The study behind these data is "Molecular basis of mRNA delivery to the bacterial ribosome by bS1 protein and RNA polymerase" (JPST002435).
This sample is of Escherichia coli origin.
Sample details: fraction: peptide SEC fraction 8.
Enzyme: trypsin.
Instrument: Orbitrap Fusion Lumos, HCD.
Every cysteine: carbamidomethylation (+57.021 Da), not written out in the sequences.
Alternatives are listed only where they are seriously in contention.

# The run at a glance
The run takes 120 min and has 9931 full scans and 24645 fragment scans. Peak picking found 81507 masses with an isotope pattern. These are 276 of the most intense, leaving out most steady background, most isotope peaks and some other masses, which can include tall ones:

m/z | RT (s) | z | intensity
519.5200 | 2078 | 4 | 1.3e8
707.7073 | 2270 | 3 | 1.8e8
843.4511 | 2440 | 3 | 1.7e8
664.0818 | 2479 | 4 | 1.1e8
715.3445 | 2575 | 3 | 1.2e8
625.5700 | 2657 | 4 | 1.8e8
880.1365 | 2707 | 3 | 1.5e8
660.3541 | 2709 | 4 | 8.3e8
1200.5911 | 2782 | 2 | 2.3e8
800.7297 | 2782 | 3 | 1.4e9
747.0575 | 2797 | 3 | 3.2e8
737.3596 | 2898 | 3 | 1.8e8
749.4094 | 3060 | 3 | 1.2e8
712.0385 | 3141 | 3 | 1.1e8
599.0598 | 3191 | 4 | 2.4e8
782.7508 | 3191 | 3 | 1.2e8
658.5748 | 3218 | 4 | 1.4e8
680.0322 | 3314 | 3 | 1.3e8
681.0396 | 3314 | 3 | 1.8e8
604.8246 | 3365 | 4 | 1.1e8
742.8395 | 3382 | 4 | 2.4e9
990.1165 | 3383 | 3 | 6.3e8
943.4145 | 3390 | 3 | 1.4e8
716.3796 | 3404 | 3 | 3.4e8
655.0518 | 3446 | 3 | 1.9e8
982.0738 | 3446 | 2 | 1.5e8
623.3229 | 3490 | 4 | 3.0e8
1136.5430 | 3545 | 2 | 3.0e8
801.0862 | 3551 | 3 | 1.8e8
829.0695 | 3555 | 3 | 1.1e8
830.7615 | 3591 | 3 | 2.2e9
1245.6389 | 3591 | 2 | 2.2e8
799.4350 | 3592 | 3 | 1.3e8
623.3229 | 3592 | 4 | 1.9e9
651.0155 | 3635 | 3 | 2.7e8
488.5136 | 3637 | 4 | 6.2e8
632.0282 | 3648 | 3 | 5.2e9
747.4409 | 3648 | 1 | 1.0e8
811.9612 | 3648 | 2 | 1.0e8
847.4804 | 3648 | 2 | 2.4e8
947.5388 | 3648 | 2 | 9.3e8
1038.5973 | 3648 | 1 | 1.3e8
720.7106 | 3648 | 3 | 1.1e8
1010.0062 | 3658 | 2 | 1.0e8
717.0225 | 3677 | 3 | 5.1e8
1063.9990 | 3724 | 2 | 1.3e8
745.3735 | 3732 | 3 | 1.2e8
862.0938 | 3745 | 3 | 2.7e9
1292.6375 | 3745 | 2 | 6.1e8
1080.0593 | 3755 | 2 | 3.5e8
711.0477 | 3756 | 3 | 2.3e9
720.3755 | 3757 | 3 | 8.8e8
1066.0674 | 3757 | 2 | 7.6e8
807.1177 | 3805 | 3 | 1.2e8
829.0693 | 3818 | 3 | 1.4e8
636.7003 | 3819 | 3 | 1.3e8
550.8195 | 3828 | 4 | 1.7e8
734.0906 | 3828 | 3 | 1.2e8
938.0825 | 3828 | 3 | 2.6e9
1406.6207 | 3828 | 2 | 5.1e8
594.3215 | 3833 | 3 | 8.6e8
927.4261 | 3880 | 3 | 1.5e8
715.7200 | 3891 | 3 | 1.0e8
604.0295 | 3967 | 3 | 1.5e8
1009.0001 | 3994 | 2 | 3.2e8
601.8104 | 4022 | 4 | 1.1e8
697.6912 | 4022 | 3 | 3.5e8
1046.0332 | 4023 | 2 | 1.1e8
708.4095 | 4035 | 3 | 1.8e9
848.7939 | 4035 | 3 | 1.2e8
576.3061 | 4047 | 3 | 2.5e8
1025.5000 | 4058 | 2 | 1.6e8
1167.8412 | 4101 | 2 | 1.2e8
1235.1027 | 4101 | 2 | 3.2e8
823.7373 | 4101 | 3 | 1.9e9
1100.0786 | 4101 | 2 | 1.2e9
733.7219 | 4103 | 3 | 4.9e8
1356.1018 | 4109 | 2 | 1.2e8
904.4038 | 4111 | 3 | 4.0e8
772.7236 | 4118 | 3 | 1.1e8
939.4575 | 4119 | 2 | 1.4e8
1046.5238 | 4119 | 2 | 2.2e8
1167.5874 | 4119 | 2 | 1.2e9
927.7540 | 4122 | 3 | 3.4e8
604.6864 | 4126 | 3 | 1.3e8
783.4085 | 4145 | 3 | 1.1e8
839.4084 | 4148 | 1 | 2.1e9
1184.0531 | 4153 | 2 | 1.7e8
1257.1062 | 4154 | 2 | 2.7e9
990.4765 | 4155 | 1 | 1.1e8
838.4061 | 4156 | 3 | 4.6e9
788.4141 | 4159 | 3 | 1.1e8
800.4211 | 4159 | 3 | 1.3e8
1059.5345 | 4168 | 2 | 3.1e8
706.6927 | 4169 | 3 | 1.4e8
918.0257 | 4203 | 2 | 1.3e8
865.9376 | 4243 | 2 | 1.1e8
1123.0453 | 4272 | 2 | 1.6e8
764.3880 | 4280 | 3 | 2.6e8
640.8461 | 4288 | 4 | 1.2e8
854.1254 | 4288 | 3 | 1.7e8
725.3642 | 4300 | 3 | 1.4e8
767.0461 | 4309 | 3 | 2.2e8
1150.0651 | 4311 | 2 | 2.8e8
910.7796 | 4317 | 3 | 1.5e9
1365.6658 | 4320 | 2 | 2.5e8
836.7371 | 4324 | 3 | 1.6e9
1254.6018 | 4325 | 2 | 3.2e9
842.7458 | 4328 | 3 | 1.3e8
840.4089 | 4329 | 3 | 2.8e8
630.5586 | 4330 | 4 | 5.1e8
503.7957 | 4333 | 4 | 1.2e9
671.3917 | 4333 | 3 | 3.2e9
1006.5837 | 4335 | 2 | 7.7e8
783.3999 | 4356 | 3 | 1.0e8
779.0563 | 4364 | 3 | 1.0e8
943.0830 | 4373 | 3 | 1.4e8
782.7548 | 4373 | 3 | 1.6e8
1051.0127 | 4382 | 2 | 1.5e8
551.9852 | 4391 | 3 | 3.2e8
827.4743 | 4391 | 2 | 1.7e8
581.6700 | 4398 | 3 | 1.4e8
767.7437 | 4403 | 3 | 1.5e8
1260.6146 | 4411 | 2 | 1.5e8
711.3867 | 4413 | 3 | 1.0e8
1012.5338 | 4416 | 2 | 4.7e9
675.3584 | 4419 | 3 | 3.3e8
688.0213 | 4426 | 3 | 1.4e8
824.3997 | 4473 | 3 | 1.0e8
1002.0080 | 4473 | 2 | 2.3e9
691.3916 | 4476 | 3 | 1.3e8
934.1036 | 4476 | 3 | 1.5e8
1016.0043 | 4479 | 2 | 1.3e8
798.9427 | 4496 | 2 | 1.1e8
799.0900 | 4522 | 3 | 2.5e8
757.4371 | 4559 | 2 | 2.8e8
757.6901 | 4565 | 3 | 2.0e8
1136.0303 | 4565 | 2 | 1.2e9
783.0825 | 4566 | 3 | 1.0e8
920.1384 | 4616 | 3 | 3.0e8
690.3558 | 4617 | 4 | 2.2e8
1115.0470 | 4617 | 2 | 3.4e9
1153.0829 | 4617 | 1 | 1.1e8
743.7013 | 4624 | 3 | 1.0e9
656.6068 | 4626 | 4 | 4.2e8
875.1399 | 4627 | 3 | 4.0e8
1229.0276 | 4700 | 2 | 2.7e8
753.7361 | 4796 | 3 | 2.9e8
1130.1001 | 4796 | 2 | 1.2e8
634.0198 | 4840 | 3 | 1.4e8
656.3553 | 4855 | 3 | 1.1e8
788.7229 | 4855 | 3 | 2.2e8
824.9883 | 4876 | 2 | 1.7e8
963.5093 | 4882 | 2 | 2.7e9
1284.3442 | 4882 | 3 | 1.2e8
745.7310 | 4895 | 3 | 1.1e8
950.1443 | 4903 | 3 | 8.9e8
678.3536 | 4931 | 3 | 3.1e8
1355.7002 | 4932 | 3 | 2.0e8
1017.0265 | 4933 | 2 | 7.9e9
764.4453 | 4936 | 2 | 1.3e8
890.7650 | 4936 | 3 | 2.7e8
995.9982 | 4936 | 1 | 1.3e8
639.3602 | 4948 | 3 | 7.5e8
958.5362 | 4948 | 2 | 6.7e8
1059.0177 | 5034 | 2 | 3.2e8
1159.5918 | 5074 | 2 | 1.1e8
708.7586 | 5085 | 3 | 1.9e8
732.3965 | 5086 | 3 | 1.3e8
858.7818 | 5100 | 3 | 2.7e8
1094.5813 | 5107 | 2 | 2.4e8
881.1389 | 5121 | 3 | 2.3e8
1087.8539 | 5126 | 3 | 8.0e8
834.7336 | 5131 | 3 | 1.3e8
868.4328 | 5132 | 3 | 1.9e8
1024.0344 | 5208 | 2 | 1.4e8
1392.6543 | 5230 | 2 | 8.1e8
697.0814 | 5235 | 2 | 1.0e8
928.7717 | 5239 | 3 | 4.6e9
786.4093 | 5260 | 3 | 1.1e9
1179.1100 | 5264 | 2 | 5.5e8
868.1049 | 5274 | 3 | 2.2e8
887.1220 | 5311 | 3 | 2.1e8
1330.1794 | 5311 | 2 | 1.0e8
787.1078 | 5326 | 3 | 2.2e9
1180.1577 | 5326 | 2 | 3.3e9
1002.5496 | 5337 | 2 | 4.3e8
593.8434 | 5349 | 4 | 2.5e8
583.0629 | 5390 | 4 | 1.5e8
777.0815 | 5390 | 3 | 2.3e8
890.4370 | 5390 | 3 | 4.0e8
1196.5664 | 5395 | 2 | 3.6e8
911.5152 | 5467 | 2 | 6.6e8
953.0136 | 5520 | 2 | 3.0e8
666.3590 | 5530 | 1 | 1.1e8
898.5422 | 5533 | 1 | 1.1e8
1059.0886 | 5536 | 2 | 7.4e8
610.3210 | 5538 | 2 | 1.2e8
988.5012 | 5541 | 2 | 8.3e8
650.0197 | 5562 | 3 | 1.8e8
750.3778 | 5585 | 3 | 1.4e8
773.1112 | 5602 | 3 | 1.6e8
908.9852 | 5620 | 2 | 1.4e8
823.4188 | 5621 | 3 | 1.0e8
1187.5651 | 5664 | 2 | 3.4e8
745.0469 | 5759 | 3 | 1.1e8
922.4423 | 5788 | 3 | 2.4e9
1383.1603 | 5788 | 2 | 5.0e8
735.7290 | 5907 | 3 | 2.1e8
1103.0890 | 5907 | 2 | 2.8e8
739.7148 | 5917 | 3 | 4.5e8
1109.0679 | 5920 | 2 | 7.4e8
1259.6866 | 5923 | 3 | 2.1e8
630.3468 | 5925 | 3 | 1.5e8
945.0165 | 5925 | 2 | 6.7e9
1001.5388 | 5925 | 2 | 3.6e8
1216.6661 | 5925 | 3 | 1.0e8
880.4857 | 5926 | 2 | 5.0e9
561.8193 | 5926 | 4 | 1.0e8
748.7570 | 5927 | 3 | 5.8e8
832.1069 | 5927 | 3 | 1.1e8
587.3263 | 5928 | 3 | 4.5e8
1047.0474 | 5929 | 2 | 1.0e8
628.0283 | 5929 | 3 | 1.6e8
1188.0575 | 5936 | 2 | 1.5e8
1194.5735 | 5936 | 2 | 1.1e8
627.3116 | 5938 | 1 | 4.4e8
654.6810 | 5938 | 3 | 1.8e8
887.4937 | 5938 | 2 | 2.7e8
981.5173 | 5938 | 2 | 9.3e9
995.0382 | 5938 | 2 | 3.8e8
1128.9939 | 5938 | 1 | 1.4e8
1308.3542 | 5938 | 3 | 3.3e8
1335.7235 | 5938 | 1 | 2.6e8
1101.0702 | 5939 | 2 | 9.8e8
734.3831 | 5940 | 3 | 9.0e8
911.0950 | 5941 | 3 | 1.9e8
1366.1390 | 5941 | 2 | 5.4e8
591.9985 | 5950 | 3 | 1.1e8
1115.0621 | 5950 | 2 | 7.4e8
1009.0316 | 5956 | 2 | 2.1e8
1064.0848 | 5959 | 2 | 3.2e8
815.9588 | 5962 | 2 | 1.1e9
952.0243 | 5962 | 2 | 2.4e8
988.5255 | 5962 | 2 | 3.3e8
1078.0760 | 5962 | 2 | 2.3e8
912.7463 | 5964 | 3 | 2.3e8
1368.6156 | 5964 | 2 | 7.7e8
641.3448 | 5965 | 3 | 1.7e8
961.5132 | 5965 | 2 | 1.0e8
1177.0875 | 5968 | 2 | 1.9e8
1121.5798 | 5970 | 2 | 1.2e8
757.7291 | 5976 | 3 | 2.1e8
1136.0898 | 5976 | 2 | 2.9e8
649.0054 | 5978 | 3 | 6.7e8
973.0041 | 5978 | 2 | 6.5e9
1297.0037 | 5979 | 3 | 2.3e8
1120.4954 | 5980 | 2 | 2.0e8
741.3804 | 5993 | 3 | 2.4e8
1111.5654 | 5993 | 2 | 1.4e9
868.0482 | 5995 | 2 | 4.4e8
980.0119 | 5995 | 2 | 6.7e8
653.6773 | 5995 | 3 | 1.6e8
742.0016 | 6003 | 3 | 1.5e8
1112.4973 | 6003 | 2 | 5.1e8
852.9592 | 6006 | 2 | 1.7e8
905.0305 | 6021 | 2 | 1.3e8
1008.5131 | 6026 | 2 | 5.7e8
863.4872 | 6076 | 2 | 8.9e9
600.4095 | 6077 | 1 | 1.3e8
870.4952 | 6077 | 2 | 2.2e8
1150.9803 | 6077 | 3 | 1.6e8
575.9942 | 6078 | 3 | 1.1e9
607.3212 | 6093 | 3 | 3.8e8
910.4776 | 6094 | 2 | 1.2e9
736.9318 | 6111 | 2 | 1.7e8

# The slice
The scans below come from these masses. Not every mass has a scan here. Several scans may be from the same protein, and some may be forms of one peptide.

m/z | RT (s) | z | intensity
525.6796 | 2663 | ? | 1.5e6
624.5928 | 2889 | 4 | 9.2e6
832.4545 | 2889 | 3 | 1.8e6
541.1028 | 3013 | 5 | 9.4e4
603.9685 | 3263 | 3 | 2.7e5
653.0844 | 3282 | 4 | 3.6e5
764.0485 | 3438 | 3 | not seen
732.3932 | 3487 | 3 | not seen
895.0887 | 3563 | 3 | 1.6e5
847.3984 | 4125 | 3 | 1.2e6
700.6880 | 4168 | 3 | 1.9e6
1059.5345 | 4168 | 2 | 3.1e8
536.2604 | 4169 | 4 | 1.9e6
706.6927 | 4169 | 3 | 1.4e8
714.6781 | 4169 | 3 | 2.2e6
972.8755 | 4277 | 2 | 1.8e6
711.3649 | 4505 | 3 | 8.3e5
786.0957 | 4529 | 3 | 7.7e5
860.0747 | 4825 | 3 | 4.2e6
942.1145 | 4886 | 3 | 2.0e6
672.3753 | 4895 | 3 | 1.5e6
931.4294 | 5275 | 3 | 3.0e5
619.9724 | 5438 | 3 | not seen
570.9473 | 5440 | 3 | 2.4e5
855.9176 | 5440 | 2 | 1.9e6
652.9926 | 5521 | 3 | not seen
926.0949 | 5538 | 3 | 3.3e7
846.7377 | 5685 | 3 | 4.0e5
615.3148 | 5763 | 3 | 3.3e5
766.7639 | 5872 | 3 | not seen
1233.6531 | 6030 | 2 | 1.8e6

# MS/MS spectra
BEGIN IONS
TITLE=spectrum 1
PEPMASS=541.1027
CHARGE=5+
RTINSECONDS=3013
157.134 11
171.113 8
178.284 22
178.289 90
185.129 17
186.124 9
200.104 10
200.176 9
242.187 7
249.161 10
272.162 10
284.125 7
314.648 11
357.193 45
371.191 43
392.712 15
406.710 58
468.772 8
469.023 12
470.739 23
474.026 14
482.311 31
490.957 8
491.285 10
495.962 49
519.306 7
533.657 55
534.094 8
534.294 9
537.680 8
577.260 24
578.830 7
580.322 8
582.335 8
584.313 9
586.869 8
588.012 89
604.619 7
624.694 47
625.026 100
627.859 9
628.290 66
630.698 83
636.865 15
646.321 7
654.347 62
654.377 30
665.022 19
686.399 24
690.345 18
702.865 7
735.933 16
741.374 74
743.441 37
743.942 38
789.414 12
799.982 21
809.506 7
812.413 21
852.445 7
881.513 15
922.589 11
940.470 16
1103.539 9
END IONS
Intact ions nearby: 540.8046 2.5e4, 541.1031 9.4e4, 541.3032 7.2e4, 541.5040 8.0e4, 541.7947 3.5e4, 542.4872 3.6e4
Fragment assignments: 482.311 is y4, 809.506 is y8, 922.589 is y9, 586.869 is y11^2, 743.441 is y14^2, 495.962 is y14^3, 799.982 is y15^2, 533.657 is y15^3, 881.513 is y16^2, 588.012 is y16^3, 630.698 is y17^3, 654.377 is y18^3, 628.290 is b5, 314.648 is b5^2, 741.374 is b6, 371.191 is b6^2, 812.413 is b7, 406.710 is b7^2, 940.470 is b8, 470.739 is b8^2, 1103.539 is b9, 157.134 is int(LA-28), 171.113 is int(IG), 185.129 is int(LA), 186.124 is int(GK), 200.104 is int(AQ), 743.942 is y14^2 13C
Best candidate: MRPENLAQYIGQQHLLAAGKPLPR
Match probability: 90%
Other contenders: none found

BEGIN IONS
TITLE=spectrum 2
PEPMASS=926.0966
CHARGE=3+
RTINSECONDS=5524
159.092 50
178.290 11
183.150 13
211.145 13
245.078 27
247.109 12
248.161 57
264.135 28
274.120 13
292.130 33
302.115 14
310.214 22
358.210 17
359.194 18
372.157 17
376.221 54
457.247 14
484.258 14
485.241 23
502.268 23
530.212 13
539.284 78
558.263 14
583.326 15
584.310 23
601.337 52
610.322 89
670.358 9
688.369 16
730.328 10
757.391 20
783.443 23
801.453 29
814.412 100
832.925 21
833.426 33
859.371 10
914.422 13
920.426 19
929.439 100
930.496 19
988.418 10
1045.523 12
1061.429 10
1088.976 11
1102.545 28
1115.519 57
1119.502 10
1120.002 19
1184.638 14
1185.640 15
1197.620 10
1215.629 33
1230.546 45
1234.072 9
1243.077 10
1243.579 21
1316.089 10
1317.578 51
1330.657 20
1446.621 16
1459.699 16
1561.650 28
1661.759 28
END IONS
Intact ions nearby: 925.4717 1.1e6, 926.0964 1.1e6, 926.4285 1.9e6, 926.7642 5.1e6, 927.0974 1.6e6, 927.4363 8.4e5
Fragment assignments: 248.161 is y2, 376.221 is y3, 539.284 is y4, 610.322 is y5, 757.391 is y6, 814.412 is y7, 929.439 is y8, 1115.519 is y9, 558.263 is y9^2, 1230.546 is y10, 1317.578 is y11, 1446.621 is y12, 1561.650 is y13, 988.418 is y17^2, 1243.077 is y22^2, 292.130 is b2, 502.268 is b4, 601.337 is b5, 688.369 is b6, 801.453 is b7, 930.496 is b8, 1045.523 is b9, 1102.545 is b10, 1215.629 is b11, 1330.657 is b12, 1459.699 is b13, 1661.759 is b15, 358.210 is y3-18, 359.194 is y3-17, 1234.072 is y22-18^2, 1316.089 is y23-17^2, 274.120 is b2-18, 372.157 is b3-17, 484.258 is b4-18, 485.241 is b4-17, 583.326 is b5-18, 584.310 is b5-17, 670.358 is b6-18, 783.443 is b7-18, 1197.620 is b11-18, 264.135 is a2, 920.426 is prec-17^3, 183.150 is int(PI-28), 211.145 is int(PI), 245.078 is int(ED), 302.115 is int(DW), 310.214 is int(PIV), 159.092 is imm W, 1243.579 is y22^2 13C
Best candidate: QYPIVSIEDGLDESDWDGFAYQTK
Match probability: 99%
Other contenders: none found

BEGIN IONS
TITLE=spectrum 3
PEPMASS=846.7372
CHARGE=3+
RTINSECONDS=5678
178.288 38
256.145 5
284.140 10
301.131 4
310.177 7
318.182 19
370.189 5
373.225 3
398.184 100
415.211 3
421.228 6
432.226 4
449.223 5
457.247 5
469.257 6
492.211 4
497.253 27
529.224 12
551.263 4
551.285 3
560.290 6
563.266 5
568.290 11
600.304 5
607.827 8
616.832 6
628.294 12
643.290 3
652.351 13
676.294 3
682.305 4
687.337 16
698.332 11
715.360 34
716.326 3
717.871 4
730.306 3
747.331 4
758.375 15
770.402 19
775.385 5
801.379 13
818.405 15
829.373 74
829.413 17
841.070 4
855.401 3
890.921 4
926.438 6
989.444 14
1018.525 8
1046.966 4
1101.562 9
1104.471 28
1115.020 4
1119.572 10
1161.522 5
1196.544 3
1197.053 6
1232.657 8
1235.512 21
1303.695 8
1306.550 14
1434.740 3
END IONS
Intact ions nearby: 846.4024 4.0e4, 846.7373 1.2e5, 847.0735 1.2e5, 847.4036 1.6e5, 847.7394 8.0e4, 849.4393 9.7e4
Fragment assignments: 310.177 is y2, 457.247 is y3, 600.304 is y4, 687.337 is y5, 758.375 is y6, 829.413 is y7, 415.211 is y7^2, 989.444 is y8, 1104.471 is y9, 1235.512 is y10, 1306.550 is y11, 492.211 is b5, 1018.525 is b10, 1119.572 is b11, 560.290 is b11^2, 1232.657 is b12, 616.832 is b12^2, 1303.695 is b13, 652.351 is b13^2, 1434.740 is b14, 717.871 is b14^2, 775.385 is b15^2, 855.401 is b16^2, 890.921 is b17^2, 926.438 is b18^2, 1115.020 is b21^2, 1196.544 is b22^2, 1101.562 is b11-18, 551.285 is b11-18^2, 607.827 is b12-18^2, 841.070 is prec-17^3, 1197.053 is b22^2 13C
Best candidate: AAGYELGKDITLAMDCAASE[+14.0157]FYK
Match probability: 90%
Other contenders: none found

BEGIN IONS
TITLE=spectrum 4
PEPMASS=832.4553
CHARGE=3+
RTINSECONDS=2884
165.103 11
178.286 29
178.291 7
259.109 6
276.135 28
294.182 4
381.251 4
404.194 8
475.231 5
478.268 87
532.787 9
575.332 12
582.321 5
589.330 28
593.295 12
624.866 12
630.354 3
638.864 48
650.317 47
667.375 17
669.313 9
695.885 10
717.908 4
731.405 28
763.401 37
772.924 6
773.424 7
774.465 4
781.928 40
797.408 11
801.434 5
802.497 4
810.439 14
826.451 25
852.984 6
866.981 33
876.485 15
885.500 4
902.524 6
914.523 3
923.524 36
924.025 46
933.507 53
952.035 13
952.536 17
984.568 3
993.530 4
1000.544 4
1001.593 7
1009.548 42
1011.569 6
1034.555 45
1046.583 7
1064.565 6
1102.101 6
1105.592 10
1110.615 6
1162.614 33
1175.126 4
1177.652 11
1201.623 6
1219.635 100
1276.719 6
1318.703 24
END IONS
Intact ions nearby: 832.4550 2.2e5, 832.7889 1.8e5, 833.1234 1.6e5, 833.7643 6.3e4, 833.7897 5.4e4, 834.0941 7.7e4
Fragment assignments: 294.182 is y2, 478.268 is y4, 593.295 is y5, 650.317 is y6, 763.401 is y7, 876.485 is y8, 933.507 is y9, 1034.555 is y10, 1105.592 is y11, 1162.614 is y12, 1219.635 is y13, 1318.703 is y14, 1046.583 is y22^2, 1110.615 is y23^2, 276.135 is b2, 404.194 is b3, 475.231 is b4, 669.313 is b6, 797.408 is b7, 993.530 is b9, 1064.565 is b10, 532.787 is b10^2, 1177.652 is b11, 589.330 is b11^2, 1276.719 is b12, 638.864 is b12^2, 667.375 is b13^2, 695.885 is b14^2, 731.405 is b15^2, 781.928 is b16^2, 810.439 is b17^2, 866.981 is b18^2, 923.524 is b19^2, 952.035 is b20^2, 1009.548 is b21^2, 1175.126 is b24^2, 1201.623 is y13-18, 1102.101 is y23-17^2, 259.109 is b2-17, 630.354 is b12-17^2, 772.924 is b16-18^2, 914.523 is b19-18^2, 1000.544 is b21-18^2, 826.451 is prec-18^3, 381.251 is int(PVAL), 773.424 is b16-18^2 13C, 924.025 is b19^2 13C, 952.536 is b20^2 13C
Best candidate: FQQAGHKPVALVGGATGLIGDPSFK
Match probability: 99%
Other contenders: none found

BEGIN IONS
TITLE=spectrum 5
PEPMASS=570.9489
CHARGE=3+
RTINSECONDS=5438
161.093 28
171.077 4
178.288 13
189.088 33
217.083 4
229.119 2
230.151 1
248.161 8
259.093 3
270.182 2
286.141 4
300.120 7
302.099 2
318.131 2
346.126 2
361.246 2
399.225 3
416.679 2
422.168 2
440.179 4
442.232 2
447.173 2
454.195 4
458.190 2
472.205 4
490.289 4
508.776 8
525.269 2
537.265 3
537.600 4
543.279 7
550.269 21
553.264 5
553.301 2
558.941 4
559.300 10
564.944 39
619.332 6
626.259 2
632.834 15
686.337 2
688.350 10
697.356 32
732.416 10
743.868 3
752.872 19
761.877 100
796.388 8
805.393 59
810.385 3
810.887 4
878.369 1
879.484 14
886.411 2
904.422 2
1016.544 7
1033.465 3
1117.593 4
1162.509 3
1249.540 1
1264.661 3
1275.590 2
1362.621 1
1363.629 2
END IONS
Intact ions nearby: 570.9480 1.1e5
Fragment assignments: 248.161 is y2, 361.246 is y3, 490.289 is y4, 619.332 is y5, 732.416 is y6, 879.484 is y7, 1016.544 is y8, 508.776 is y8^2, 1117.593 is y9, 559.300 is y9^2, 1264.661 is y10, 632.834 is y10^2, 697.356 is y11^2, 761.877 is y12^2, 805.393 is y13^2, 537.265 is y13^3, 189.088 is b2, 318.131 is b3, 447.173 is b4, 416.679 is b7^2, 230.151 is y2-18, 688.350 is y11-18^2, 752.872 is y12-18^2, 796.388 is y13-18^2, 171.077 is b2-18, 300.120 is b3-18, 161.093 is a2, 564.944 is prec-18^3, 217.083 is int(SE), 259.093 is int(EE), 346.126 is int(SEE), 537.600 is y13^3 13C
Best candidate: TSEEFTHFLEELTK
Match probability: 99%
Other contenders: none found

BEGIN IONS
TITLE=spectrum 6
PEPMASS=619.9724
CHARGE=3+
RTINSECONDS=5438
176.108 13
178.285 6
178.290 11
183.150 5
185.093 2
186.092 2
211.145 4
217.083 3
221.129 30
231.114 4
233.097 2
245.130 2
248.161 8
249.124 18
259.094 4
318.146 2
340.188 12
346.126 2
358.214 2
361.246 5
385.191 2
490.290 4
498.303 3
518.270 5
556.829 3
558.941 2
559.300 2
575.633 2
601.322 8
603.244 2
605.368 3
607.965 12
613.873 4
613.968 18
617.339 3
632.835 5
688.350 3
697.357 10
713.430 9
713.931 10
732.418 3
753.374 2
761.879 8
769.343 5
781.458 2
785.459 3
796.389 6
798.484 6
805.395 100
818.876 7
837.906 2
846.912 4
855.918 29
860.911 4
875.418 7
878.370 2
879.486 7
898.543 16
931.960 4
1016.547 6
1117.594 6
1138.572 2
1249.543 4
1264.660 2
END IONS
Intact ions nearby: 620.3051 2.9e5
Against scan 5, this peptide measures about 147.07 Da heavier. The peaks in common include that scan's y8, y9, y9^2, y10, y10^2, y11^2, y12^2 and y13^2.
Fragment assignments: 248.161 is y2, 361.246 is y3, 490.290 is y4, 732.418 is y6, 879.486 is y7, 1016.547 is y8, 1117.594 is y9, 559.300 is y9^2, 1264.660 is y10, 632.835 is y10^2, 697.357 is y11^2, 761.879 is y12^2, 805.395 is y13^2, 855.918 is y14^2, 249.124 is b2, 601.322 is y5-18, 688.350 is y11-18^2, 796.389 is y13-18^2, 846.912 is y14-18^2, 231.114 is b2-18, 318.146 is b3-18, 221.129 is a2, 613.968 is prec-18^3, 217.083 is int(SE), 259.094 is int(EE), 346.126 is int(SEE)
Best candidate: FTSEEFTHFLEELTK
Match probability: 99%
Other contenders: none found

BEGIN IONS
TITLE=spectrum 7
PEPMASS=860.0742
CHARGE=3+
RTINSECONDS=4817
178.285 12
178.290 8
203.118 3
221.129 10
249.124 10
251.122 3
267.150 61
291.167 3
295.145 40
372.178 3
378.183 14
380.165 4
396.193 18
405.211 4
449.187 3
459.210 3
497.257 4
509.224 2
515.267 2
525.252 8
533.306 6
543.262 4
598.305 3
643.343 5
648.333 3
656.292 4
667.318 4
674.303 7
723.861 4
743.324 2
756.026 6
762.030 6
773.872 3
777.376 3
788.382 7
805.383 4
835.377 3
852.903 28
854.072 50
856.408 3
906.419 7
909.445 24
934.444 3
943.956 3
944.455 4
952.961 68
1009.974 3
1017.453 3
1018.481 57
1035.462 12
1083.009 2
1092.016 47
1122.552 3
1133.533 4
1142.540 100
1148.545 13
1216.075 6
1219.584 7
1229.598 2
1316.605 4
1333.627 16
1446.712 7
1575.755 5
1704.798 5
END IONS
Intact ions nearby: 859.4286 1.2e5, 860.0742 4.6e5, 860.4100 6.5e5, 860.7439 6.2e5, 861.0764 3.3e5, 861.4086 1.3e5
Fragment assignments: 291.167 is y3, 405.211 is y4, 533.306 is y5, 648.333 is y6, 777.376 is y7, 906.419 is y8, 1035.462 is y9, 1148.545 is y10, 1219.584 is y11, 1333.627 is y12, 667.318 is y12^2, 1446.712 is y13, 723.861 is y13^2, 1575.755 is y14, 788.382 is y14^2, 1704.798 is y15, 852.903 is y15^2, 909.445 is y16^2, 952.961 is y17^2, 1018.481 is y18^2, 1092.016 is y19^2, 1142.540 is y20^2, 762.030 is y20^3, 1216.075 is y21^2, 295.145 is b2, 396.193 is b3, 543.262 is b4, 674.303 is b5, 1017.453 is y9-18, 509.224 is y9-18^2, 1316.605 is y12-17, 943.956 is y17-18^2, 944.455 is y17-17^2, 1009.974 is y18-17^2, 1083.009 is y19-18^2, 1133.533 is y20-18^2, 378.183 is b3-18, 525.252 is b4-18, 656.292 is b5-18, 743.324 is b6-18, 856.408 is b7-18, 267.150 is a2, 515.267 is a4, 854.072 is prec-18^3, 221.129 is int(FT-28), 249.124 is int(FT), 372.178 is int(IEE), 380.165 is int(TFM), 459.210 is int(SIEE)
Best candidate: FFTFMSIEEINALEEEDKNSGK
Match probability: 99%
Other contenders: none found

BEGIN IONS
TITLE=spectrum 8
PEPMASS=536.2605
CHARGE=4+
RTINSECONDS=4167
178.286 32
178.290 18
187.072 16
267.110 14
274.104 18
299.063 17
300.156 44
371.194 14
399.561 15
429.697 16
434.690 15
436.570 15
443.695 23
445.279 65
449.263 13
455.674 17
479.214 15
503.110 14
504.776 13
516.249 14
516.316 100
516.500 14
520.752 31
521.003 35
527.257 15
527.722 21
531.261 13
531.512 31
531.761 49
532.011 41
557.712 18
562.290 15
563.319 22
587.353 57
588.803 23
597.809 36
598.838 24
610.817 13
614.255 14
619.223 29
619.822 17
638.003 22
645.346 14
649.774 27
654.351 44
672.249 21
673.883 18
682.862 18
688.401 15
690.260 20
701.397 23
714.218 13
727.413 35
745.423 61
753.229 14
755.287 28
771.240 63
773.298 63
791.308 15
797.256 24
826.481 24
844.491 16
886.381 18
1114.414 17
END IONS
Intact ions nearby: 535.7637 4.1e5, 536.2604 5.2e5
Fragment assignments: 445.279 is y4, 516.316 is y5, 587.353 is y6, 688.401 is y7, 745.423 is y8, 844.491 is y9, 619.822 is y13^2, 274.104 is b3, 619.223 is b6, 690.260 is b7, 791.308 is b8, 1114.414 is b11, 727.413 is y8-18, 826.481 is y9-18, 449.263 is y10-18^2, 610.817 is y13-18^2, 672.249 is b7-18, 773.298 is b8-18, 886.381 is b9-18, 531.761 is prec-18^4, 187.072 is int(GE), 532.011 is prec-18^4 13C
Best candidate: SGETEDATIADLAVGTAAGQIK + an aluminium ion in place of three protons (+23.958 Da) (site open)
Match probability: 90%
Other contenders: none found

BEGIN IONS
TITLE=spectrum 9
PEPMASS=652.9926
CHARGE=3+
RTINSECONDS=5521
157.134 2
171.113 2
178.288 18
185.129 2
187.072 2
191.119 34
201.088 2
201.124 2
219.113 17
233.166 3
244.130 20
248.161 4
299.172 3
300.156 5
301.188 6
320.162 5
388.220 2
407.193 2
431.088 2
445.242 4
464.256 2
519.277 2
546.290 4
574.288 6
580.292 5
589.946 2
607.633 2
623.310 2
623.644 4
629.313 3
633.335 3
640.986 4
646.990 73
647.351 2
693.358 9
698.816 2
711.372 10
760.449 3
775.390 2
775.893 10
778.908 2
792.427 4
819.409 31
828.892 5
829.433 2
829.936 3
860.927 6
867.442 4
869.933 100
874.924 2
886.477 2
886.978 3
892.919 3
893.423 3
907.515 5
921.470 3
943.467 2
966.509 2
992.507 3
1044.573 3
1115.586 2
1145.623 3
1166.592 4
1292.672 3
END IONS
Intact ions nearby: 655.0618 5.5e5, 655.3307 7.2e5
Fragment assignments: 248.161 is y2, 760.449 is y6, 907.515 is y7, 1044.573 is y8, 1145.623 is y9, 711.372 is y11^2, 775.893 is y12^2, 819.409 is y13^2, 869.933 is y14^2, 580.292 is y14^3, 943.467 is y15^2, 629.313 is y15^3, 219.113 is b2, 320.162 is b3, 407.193 is b4, 860.927 is y14-18^2, 191.119 is a2, 646.990 is prec-18^3
Best candidate: AFTSEEFTHFLE[+14.0157]E[+14.0157]LTK
Match probability: 85%
Other contenders: none found

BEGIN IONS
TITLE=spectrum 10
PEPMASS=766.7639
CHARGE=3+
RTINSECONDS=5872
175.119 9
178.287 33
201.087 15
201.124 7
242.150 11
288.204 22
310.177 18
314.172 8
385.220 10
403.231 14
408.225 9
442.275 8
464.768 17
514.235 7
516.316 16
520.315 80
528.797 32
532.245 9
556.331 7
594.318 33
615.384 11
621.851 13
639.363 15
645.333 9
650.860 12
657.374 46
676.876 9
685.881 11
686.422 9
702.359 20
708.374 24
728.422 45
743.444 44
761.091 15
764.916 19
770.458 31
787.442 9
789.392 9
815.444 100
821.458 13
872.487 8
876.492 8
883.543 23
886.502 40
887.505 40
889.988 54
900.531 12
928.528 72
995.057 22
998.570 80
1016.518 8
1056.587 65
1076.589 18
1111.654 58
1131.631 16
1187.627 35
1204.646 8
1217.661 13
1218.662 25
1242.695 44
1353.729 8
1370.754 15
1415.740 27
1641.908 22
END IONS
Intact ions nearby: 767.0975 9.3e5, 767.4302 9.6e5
Fragment assignments: 310.177 is y2, 520.315 is y4, 657.374 is y5, 770.458 is y6, 883.543 is y7, 442.275 is y7^2, 998.570 is y8, 1111.654 is y9, 556.331 is y9^2, 1242.695 is y10, 621.851 is y10^2, 1370.754 is y11, 685.881 is y11^2, 728.422 is y18^3, 385.220 is b3, 645.333 is b5, 702.359 is b6, 815.444 is b7, 408.225 is b7^2, 928.528 is b8, 464.768 is b8^2, 1056.587 is b9, 528.797 is b9^2, 1187.627 is b10, 594.318 is b10^2, 650.860 is b11^2, 1415.740 is b12, 708.374 is b12^2, 764.916 is b13^2, 1641.908 is b14, 821.458 is b14^2, 889.988 is b15^2, 995.057 is b17^2, 1076.589 is b18^2, 1353.729 is y11-17, 676.876 is y11-18^2, 201.124 is a2, 900.531 is a8, 761.091 is prec-17^3, 242.150 is int(IQ)
Best candidate: DLRPYGLIQMLDLLHPIYK
Match probability: 99%
Other contenders: none found

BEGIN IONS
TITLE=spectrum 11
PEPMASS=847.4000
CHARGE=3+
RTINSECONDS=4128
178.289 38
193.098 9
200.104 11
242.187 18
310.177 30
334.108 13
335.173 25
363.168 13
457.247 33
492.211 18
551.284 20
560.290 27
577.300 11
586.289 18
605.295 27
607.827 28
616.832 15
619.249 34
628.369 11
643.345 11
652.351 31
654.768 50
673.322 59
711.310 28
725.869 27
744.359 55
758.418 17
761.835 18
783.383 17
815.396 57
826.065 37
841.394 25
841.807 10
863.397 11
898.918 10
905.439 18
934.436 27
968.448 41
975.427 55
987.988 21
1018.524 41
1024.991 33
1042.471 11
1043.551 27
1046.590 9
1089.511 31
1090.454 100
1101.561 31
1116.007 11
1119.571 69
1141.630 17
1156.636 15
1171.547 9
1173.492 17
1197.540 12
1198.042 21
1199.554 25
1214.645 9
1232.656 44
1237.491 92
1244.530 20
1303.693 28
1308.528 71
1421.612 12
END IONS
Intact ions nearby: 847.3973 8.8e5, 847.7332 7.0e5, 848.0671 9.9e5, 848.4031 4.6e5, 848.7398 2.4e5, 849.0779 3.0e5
Relative to scan 3, the neutral mass is about 1.99 Da heavier. The peaks in common include scan 3's b11, b11^2, b12, b12^2, b13, b13^2, y2 and y3. Moved by the same mass, divided by the ion's charge: scan 3's b21^2 to 1116.007, b22^2 to 1197.540, y10 to 1237.491, y11 to 1308.528.
Fragment assignments: 310.177 is y2, 457.247 is y3, 586.289 is y4, 673.322 is y5, 744.359 is y6, 815.396 is y7, 975.427 is y8, 1090.454 is y9, 1237.491 is y10, 619.249 is y10^2, 1308.528 is y11, 654.768 is y11^2, 1421.612 is y12, 711.310 is y12^2, 761.835 is y13^2, 968.448 is y17^2, 1024.991 is y18^2, 1089.511 is y19^2, 1199.554 is y21^2, 200.104 is b3, 363.168 is b4, 492.211 is b5, 605.295 is b6, 905.439 is b9, 1018.524 is b10, 1119.571 is b11, 560.290 is b11^2, 1232.656 is b12, 616.832 is b12^2, 1303.693 is b13, 652.351 is b13^2, 725.869 is b14^2, 783.383 is b15^2, 863.397 is b16^2, 898.918 is b17^2, 934.436 is b18^2, 1042.471 is b20^2, 1116.007 is b21^2, 1197.540 is b22^2, 1173.492 is y10-64, 1244.530 is y11-64, 1101.561 is b11-18, 551.284 is b11-18^2, 1214.645 is b12-18, 607.827 is b12-18^2, 643.345 is b13-18^2, 335.173 is a4, 577.300 is a6, 826.065 is prec-64^3, 841.394 is prec-18^3, 334.108 is int(AM[+15.9949]D), 1198.042 is b22^2 13C
Best candidate: AAGYELGKDITLAM[+15.9949]DCAASEFYK
Match probability: 99%
Other contenders: none found

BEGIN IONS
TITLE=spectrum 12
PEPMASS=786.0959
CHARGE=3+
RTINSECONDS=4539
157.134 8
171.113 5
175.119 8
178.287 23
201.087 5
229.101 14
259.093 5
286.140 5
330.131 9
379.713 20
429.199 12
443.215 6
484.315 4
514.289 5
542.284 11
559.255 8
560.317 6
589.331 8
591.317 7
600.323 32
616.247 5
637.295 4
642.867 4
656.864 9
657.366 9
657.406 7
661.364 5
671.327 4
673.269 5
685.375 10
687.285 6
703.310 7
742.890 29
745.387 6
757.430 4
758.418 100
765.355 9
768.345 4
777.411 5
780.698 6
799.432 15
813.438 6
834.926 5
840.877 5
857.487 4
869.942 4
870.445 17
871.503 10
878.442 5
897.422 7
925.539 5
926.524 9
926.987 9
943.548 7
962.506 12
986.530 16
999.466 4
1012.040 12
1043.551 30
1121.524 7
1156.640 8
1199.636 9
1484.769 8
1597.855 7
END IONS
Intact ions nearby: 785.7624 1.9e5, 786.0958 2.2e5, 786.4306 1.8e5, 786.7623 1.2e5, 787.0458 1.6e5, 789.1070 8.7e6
Fragment assignments: 1597.855 is y16, 1043.551 is b10, 1199.636 is b12, 600.323 is b12^2, 1484.769 is b15, 742.890 is b15^2, 591.317 is b12-18^2
Best candidate: VRMVSGQVVSGVVDADGNILINL picked at isotope +1
Match probability: 20%
Other contenders: VRMVSGQVVSGVVDADGNILIN[+0.9840]L - 20%; VRMVSGQVVSGVVDADGN[+0.9840]ILINL - 15%
The 1 Da shift has two readings: isotope or deamidation.

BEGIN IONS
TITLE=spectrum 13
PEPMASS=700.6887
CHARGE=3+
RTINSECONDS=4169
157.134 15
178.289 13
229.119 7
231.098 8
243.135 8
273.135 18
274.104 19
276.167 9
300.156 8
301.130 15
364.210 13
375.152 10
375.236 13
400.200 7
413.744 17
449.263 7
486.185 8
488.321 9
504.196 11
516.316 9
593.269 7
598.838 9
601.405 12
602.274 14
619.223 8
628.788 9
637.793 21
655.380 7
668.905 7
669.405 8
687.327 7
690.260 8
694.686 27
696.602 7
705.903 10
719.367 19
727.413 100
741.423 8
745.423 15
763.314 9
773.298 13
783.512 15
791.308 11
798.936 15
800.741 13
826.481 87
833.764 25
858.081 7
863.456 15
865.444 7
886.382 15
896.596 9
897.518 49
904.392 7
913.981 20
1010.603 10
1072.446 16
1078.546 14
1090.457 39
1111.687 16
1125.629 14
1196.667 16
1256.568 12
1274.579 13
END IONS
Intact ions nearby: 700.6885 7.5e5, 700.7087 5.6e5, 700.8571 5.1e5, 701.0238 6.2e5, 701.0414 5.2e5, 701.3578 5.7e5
Compared with scan 8, the neutral mass is about 41.97 Da lighter. Recurring here: scan 8's b3, b6, b7, b8 and y5. Moved by the same mass, divided by the ion's charge: that scan's y13^2 to 598.838.
Fragment assignments: 516.316 is y5, 727.413 is y8, 364.210 is y8^2, 826.481 is y9, 413.744 is y9^2, 897.518 is y10, 449.263 is y10^2, 1010.603 is y11, 1125.629 is y12, 1196.667 is y13, 598.838 is y13^2, 655.380 is y14^2, 705.903 is y15^2, 741.423 is y16^2, 798.936 is y17^2, 863.456 is y18^2, 913.981 is y19^2, 274.104 is b3, 375.152 is b4, 504.196 is b5, 619.223 is b6, 690.260 is b7, 791.308 is b8, 904.392 is b9, 1090.457 is b11, 1274.579 is b13, 486.185 is b5-18, 773.298 is b8-18, 886.382 is b9-18, 1072.446 is b11-18, 1256.568 is b13-18, 763.314 is a8, 694.686 is prec-18^3, 229.119 is int(DL), 231.098 is int(ET), 300.156 is int(IAD)
Best candidate: SGETEDATIADLAVGT[-18.0106]AAGQIK
Match probability: 85%
Other contenders: none found

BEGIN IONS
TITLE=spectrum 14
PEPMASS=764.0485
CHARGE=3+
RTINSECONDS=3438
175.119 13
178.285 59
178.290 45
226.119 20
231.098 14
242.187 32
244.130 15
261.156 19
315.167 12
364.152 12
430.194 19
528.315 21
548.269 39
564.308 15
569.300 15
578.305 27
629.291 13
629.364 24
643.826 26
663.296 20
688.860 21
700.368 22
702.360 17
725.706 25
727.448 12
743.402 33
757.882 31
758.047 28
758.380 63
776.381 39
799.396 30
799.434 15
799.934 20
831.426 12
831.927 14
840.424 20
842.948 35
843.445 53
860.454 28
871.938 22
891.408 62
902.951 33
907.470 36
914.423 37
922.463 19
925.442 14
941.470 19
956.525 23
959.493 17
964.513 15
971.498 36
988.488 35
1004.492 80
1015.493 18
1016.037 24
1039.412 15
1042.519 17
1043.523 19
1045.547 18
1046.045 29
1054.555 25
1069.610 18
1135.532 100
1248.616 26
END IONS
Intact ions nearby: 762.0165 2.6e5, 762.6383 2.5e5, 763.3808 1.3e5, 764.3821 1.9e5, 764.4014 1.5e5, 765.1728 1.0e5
Fragment assignments: 261.156 is y2, 548.269 is y5, 663.296 is y6, 776.381 is y7, 891.408 is y8, 1004.492 is y9, 1135.532 is y10, 1248.616 is y11, 688.860 is y12^2, 831.426 is y15^2, 988.488 is y18^2, 725.706 is y20^3, 315.167 is b3, 430.194 is b4, 629.291 is b6, 799.396 is b8, 914.423 is b9, 1042.519 is b10, 578.305 is b11^2, 643.826 is b12^2, 700.368 is b13^2, 757.882 is b14^2, 871.938 is b16^2, 1015.493 is b19^2, 244.130 is y2-17, 922.463 is y17-17^2, 1043.523 is y19-18^2, 569.300 is b11-18^2, 758.047 is prec-18^3, 231.098 is int(TE), 242.187 is int(KI), 758.380 is prec-18^3 13C, 831.927 is y15^2 13C
Best candidate: DAKDQAGIDKIMIDLDGTENK
Match probability: 99%
Other contenders: none found

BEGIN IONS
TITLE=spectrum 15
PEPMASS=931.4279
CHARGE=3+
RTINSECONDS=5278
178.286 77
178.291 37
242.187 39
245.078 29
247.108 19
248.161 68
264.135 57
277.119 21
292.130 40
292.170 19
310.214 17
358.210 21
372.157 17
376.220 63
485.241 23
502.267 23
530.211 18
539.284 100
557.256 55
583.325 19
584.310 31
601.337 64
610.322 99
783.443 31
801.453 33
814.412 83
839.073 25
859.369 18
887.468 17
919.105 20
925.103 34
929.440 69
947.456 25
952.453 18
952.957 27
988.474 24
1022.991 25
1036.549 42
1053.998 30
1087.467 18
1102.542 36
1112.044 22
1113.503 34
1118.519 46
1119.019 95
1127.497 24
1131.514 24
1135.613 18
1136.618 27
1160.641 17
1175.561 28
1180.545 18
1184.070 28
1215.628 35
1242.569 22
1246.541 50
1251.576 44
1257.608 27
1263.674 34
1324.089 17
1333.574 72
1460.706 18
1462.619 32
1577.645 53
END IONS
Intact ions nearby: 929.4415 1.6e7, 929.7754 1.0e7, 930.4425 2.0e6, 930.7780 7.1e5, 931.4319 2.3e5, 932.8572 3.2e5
Against scan 2, the neutral mass is about 15.99 Da heavier. The peaks in common include scan 2's b10, b11, y2, y3, y4, y5, y7 and y8. Shifted by that mass: scan 2's y9 to 1131.514, y10 to 1246.541, y11 to 1333.574, y12 to 1462.619, y13 to 1577.645.
Fragment assignments: 248.161 is y2, 376.220 is y3, 539.284 is y4, 610.322 is y5, 814.412 is y7, 929.440 is y8, 1131.514 is y9, 1246.541 is y10, 1333.574 is y11, 1462.619 is y12, 1577.645 is y13, 292.130 is b2, 502.267 is b4, 601.337 is b5, 801.453 is b7, 1102.542 is b10, 1215.628 is b11, 358.210 is y3-18, 1113.503 is y9-18, 557.256 is y9-18^2, 1087.467 is y19-18^2, 1242.569 is y22-17^2, 1324.089 is y23-17^2, 372.157 is b3-17, 485.241 is b4-17, 583.325 is b5-18, 584.310 is b5-17, 783.443 is b7-18, 264.135 is a2, 245.078 is int(ED), 310.214 is int(PIV)
Best candidate: QYPIVSIEDGLDESDW[+15.9949]DGFAYQTK
Match probability: 90%
Other contenders: none found

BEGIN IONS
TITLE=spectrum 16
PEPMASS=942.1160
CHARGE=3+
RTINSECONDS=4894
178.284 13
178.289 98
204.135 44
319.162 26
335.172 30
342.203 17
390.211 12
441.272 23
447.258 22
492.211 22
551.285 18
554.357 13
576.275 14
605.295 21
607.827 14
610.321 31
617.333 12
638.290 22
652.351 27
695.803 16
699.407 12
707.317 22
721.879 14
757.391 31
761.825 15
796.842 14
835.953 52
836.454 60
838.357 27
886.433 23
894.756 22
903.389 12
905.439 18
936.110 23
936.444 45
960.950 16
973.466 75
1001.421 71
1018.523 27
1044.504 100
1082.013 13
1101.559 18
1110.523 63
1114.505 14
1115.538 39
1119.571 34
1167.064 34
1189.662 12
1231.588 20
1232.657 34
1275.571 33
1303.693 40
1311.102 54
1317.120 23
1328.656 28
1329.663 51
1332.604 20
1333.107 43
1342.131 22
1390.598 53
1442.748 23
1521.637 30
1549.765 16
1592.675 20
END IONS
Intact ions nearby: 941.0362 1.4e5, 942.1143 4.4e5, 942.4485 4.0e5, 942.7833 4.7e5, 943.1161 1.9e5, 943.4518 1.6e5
Against scan 11, this peptide measures about 284.15 Da heavier. The peaks in common include scan 11's b5, b6, b9, b10, b11, b12, b13 and b13^2. Moved by the same mass, divided by the ion's charge: scan 11's y10 to 1521.637 (y13 here), y11 to 1592.675 (y14 here), y11^2 to 796.842 (y14^2 here), y17^2 to 1110.523 (y20^2 here), y18^2 to 1167.064 (y21^2 here).
Fragment assignments: 204.135 is y2, 319.162 is y3, 447.258 is y4, 610.321 is y5, 757.391 is y6, 886.433 is y7, 973.466 is y8, 1044.504 is y9, 1115.538 is y10, 1275.571 is y11, 638.290 is y11^2, 1390.598 is y12, 695.803 is y12^2, 1521.637 is y13, 1592.675 is y14, 796.842 is y14^2, 1082.013 is y19^2, 1110.523 is y20^2, 1167.064 is y21^2, 1231.588 is y22^2, 894.756 is y24^3, 492.211 is b5, 605.295 is b6, 905.439 is b9, 1018.523 is b10, 1119.571 is b11, 1232.657 is b12, 1303.693 is b13, 652.351 is b13^2, 1549.765 is b15, 1311.102 is b24^2, 1333.107 is y24-17^2, 1101.559 is b11-18, 551.285 is b11-18^2, 607.827 is b12-18^2, 960.950 is b19-18^2, 936.110 is prec-18^3, 936.444 is prec-17^3
Best candidate: AAGYELGKDITLAMDCAASEFYKDGK
Match probability: 99%
Other contenders: none found

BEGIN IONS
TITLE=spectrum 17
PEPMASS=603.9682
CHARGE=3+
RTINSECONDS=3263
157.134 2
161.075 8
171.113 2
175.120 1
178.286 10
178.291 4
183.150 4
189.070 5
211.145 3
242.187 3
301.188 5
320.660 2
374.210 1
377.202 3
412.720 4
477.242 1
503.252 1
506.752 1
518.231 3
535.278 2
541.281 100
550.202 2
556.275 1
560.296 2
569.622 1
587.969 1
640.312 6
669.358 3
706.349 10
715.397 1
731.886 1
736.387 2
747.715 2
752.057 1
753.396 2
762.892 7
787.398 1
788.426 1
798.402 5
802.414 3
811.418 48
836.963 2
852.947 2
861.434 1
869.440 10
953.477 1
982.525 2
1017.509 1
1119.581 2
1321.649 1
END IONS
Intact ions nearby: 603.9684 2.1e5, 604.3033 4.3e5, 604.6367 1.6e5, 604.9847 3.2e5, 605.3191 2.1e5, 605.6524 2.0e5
Fragment assignments: 301.188 is y3, 556.275 is y6, 669.358 is y7, 798.402 is y8, 869.440 is y9, 982.525 is y10, 1119.581 is y11, 560.296 is y11^2, 706.349 is y13^2, 762.892 is y14^2, 811.418 is y15^2, 541.281 is y15^3, 189.070 is b2, 506.752 is b9^2, 802.414 is y15-18^2, 161.075 is a2, 374.210 is int(PLY), 503.252 is int(PLYE), 640.312 is int(PLYEH), 753.396 is int(PLYEHI)
Best candidate: GMPLYEHIAELN[-17.0265]GTPGK
Match probability: 70%
Other contenders: none found

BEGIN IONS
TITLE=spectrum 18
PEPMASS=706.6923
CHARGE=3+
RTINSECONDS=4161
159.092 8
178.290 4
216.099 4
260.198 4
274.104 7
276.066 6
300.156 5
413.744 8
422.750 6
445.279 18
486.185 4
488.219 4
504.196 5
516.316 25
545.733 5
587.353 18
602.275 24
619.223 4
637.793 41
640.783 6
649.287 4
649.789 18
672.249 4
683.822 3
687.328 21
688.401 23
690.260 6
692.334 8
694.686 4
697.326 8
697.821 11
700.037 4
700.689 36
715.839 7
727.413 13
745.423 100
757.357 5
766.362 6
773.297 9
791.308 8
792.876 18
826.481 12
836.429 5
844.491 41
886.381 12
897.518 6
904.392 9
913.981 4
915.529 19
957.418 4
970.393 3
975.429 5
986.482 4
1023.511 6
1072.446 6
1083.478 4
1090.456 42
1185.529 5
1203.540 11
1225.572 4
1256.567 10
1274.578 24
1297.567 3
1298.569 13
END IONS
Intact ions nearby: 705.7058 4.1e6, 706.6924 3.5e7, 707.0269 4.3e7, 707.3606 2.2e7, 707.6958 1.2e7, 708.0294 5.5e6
Relative to scan 13, this peptide measures about 18.01 Da heavier. Recurring here: that scan's b5, b6, b7, b8, b9, b11, b13 and y5. Moved by the same mass, divided by the ion's charge: that scan's y8 to 745.423, y9 to 844.491, y9^2 to 422.750, y10 to 915.529.
Fragment assignments: 260.198 is y2, 445.279 is y4, 516.316 is y5, 587.353 is y6, 688.401 is y7, 745.423 is y8, 844.491 is y9, 422.750 is y9^2, 915.529 is y10, 274.104 is b3, 504.196 is b5, 619.223 is b6, 690.260 is b7, 791.308 is b8, 904.392 is b9, 975.429 is b10, 1090.456 is b11, 1203.540 is b12, 1274.578 is b13, 727.413 is y8-18, 826.481 is y9-18, 413.744 is y9-18^2, 897.518 is y10-18, 913.981 is y19-18^2, 486.185 is b5-18, 672.249 is b7-18, 773.297 is b8-18, 886.381 is b9-18, 957.418 is b10-18, 1072.446 is b11-18, 1185.529 is b12-18, 1256.567 is b13-18, 700.689 is prec-18^3, 300.156 is int(IAD)
Best candidate: SGETEDATIADLAVGTAAGQIK
Match probability: 99%
Other contenders: none found

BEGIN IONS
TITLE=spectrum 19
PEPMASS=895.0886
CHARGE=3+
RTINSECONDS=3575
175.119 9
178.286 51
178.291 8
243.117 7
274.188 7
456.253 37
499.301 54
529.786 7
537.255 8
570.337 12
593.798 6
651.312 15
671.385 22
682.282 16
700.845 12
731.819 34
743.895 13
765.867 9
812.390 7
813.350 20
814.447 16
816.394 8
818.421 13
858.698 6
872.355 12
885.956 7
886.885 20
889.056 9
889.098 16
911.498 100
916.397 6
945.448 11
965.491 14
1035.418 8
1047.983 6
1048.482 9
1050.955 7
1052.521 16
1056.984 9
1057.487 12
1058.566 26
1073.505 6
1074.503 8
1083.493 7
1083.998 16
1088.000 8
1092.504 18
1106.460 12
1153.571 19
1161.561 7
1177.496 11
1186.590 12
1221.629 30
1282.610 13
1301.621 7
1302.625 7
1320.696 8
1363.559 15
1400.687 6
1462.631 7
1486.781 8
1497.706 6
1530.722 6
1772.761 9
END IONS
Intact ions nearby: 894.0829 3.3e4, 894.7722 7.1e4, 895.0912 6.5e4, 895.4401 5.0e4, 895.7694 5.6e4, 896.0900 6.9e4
Fragment assignments: 175.119 is y1, 814.447 is y7, 911.498 is y8, 456.253 is y8^2, 1058.566 is y9, 529.786 is y9^2, 1221.629 is y10, 1320.696 is y11, 872.355 is b8, 1035.418 is b9, 1106.460 is b10, 1177.496 is b11, 1363.559 is b13, 682.282 is b13^2, 1462.631 is b14, 731.819 is b14^2, 813.350 is b15^2, 1772.761 is b16, 886.885 is b16^2, 570.337 is y5-18
Best candidate: YAHDEANAYAAGEVYFPPEIAQTR
Match probability: 90%
Other contenders: none found

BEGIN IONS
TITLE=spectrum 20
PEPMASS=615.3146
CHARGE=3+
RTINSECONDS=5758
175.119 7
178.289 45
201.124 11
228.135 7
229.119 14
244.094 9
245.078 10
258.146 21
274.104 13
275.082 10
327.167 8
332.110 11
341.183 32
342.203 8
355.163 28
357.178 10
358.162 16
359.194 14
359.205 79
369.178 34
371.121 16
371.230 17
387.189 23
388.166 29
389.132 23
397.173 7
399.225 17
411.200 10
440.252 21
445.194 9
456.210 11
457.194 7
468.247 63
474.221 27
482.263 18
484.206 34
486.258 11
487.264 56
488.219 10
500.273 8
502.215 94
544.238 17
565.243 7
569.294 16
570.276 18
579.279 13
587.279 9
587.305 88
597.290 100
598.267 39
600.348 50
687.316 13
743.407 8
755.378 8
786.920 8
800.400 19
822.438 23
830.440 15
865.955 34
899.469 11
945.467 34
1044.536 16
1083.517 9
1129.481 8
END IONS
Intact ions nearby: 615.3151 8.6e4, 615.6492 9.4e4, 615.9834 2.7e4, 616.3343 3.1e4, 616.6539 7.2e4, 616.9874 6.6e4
Fragment assignments: 175.119 is y1, 359.205 is y3, 487.264 is y4, 600.348 is y5, 743.407 is y6, 830.440 is y7, 945.467 is y8, 1044.536 is y9, 244.094 is b3, 357.178 is b4, 488.219 is b5, 687.316 is b7, 800.400 is b8, 899.469 is b9, 598.267 is b6-18, 1083.517 is b11-18, 399.225 is int(ALVD), 445.194 is int(VDSE[+14.0157]), 482.263 is int(E[+14.0157]LQP)
Best candidate: GADLMQALVDSE[+14.0157]LQPSR
Match probability: 90%
Other contenders: none found

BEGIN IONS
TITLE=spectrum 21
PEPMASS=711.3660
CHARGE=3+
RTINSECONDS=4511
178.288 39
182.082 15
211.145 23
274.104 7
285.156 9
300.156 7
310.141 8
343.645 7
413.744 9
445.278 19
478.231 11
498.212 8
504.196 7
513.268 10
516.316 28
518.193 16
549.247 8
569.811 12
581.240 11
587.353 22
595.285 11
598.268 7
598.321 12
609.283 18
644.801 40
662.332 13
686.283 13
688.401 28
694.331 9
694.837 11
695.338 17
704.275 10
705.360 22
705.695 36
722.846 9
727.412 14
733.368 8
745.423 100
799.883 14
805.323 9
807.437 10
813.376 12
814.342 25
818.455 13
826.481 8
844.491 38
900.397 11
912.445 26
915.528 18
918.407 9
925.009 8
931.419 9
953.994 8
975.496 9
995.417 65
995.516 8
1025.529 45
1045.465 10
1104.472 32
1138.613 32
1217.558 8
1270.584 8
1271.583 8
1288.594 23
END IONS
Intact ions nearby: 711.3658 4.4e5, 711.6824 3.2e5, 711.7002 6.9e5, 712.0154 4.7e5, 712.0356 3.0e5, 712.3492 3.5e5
Fragment assignments: no ion series assigned
Best candidate: unknown

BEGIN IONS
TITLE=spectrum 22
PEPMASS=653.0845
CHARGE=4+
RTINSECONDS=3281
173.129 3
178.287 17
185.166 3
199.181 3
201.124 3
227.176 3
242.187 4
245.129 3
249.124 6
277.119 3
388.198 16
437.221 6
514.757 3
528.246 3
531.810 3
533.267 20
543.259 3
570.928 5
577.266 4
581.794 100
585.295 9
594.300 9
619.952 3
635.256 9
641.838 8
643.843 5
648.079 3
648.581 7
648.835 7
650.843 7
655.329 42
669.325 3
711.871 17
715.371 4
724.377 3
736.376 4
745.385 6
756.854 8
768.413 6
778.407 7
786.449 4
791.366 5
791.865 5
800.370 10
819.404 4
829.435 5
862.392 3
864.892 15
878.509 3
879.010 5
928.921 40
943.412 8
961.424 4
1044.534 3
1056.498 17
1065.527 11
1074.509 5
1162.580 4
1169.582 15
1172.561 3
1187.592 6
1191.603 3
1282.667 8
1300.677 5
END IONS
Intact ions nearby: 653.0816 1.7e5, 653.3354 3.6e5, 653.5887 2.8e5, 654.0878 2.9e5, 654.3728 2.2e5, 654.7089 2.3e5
Fragment assignments: 669.325 is y5, 1065.527 is y9, 533.267 is y9^2, 1162.580 is y10, 581.794 is y10^2, 388.198 is y10^3, 655.329 is y11^2, 437.221 is y11^3, 711.871 is y12^2, 768.413 is y13^2, 745.385 is y19^3, 778.407 is y20^3, 277.119 is b2, 961.424 is b8, 1074.509 is b9, 1187.592 is b10, 594.300 is b10^2, 1300.677 is b11, 650.843 is b11^2, 724.377 is b12^2, 943.412 is b8-18, 1056.498 is b9-18, 1169.582 is b10-18, 585.295 is b10-18^2, 1282.667 is b11-18, 641.838 is b11-18^2, 715.371 is b12-18^2, 249.124 is a2, 648.581 is prec-18^4, 648.835 is prec-17^4, 199.181 is int(IL-28), 227.176 is int(IL), 245.129 is int(FP)
Best candidate: EFVCRPGDILLFPPGEIHHYGR
Match probability: 90%
Other contenders: none found

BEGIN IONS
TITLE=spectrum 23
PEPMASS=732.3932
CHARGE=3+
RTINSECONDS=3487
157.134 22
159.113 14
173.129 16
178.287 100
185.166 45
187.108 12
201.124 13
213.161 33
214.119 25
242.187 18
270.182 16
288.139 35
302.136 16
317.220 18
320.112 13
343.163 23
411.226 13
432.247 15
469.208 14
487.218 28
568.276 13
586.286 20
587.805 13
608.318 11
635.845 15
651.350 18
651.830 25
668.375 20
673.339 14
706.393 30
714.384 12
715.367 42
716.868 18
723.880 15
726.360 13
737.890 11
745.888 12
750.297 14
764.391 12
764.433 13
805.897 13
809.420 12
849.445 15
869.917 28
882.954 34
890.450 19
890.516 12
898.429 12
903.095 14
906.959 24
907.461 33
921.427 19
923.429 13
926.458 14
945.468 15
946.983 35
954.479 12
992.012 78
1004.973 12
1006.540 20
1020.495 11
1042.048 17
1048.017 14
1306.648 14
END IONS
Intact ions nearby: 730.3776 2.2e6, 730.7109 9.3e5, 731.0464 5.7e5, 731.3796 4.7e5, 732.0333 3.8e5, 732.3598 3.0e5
Fragment assignments: 764.391 is y13^2, 849.445 is y15^2, 906.959 is y16^2, 992.012 is y18^2, 213.161 is b2, 270.182 is b3, 185.166 is a2, 242.187 is a3, 907.461 is y16^2 13C
Best candidate: IVGIDAVVLSTQHSE[+14.0157]EIDQK
Match probability: 15%
Other contenders: IVGIDAVVLSTQHSEE[+14.0157]IDQK - 15%; IVGIDAVVLSTQHSEEID[+14.0157]QK - 5%
The peaks do not settle the modification site.

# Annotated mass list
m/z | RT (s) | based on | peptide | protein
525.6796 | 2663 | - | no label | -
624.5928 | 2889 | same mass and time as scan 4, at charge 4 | FQQAGHKPVALVGGATGLIGDPSFK | tyrS
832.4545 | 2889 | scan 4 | FQQAGHKPVALVGGATGLIGDPSFK | tyrS
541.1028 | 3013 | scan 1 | MRPENLAQYIGQQHLLAAGKPLPR | rarA
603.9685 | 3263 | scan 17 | GMPLYEHIAELN[-17.0265]GTPGK (uncertain) | eno, if the peptide is right
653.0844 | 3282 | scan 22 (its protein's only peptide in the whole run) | EFVCRPGDILLFPPGEIHHYGR | araC (rests on one peptide)
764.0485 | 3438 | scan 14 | DAKDQAGIDKIMIDLDGTENK | eno
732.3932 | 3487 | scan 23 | IVGIDAVVLSTQHSE[+14.0157]EIDQK (only a guess) | metK, if the peptide is right
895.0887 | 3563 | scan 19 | YAHDEANAYAAGEVYFPPEIAQTR | rarA
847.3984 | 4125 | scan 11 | AAGYELGKDITLAM[+15.9949]DCAASEFYK | eno
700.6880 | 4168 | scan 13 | SGETEDATIADLAVGT[-18.0106]AAGQIK | eno
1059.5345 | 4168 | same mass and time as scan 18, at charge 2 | SGETEDATIADLAVGTAAGQIK | eno
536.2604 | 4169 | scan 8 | SGETEDATIADLAVGTAAGQIK, carrying an aluminium ion in place of three protons (+23.958 Da) at an undetermined site | eno
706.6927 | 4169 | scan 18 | SGETEDATIADLAVGTAAGQIK | eno
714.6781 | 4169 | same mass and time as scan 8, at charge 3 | SGETEDATIADLAVGTAAGQIK + an aluminium ion in place of three protons (+23.958 Da) (site open) | eno
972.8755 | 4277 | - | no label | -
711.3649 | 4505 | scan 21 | no label | -
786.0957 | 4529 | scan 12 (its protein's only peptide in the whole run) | VRMVSGQVVSGVVDADGNILINL picked at isotope +1 (only a guess) | flgA, if the peptide is right (rests on one peptide)
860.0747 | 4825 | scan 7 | FFTFMSIEEINALEEEDKNSGK | tyrS
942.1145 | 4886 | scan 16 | AAGYELGKDITLAMDCAASEFYKDGK | eno
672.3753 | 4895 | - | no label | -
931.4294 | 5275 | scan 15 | QYPIVSIEDGLDESDW[+15.9949]DGFAYQTK | eno
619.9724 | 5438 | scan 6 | FTSEEFTHFLEELTK | eno
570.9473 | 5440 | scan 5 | TSEEFTHFLEELTK | eno
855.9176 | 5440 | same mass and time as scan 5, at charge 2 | TSEEFTHFLEELTK | eno
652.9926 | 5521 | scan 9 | AFTSEEFTHFLE[+14.0157]E[+14.0157]LTK | eno
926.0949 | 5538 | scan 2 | QYPIVSIEDGLDESDWDGFAYQTK | eno
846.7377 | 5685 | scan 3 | AAGYELGKDITLAMDCAASE[+14.0157]FYK | eno
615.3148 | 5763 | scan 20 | GADLMQALVDSE[+14.0157]LQPSR | tyrS
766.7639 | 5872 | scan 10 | DLRPYGLIQMLDLLHPIYK | metK
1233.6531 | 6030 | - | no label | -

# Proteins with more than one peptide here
- Scans 1 and 19: 2 peptides of Replication-associated recombination protein A (rarA, P0AAZ6). These scans cover residues 20-43 and 391-414 of its 447 residues.
- Scans 2, 3, 5, 6, 8, 9, 11, 13, 14, 15, 16 and 18: 8 peptides of Enolase (eno, P0A6Q1). These scans cover residues 83-103, 232-257, 267-306 and 372-393 of its 432 residues. Scan 17 may belong here too.
- Scans 4, 7 and 20: 3 peptides of Tyrosine--tRNA ligase (tyrS, P0AGK0). These scans cover residues 61-85, 274-295 and 356-372 of its 424 residues.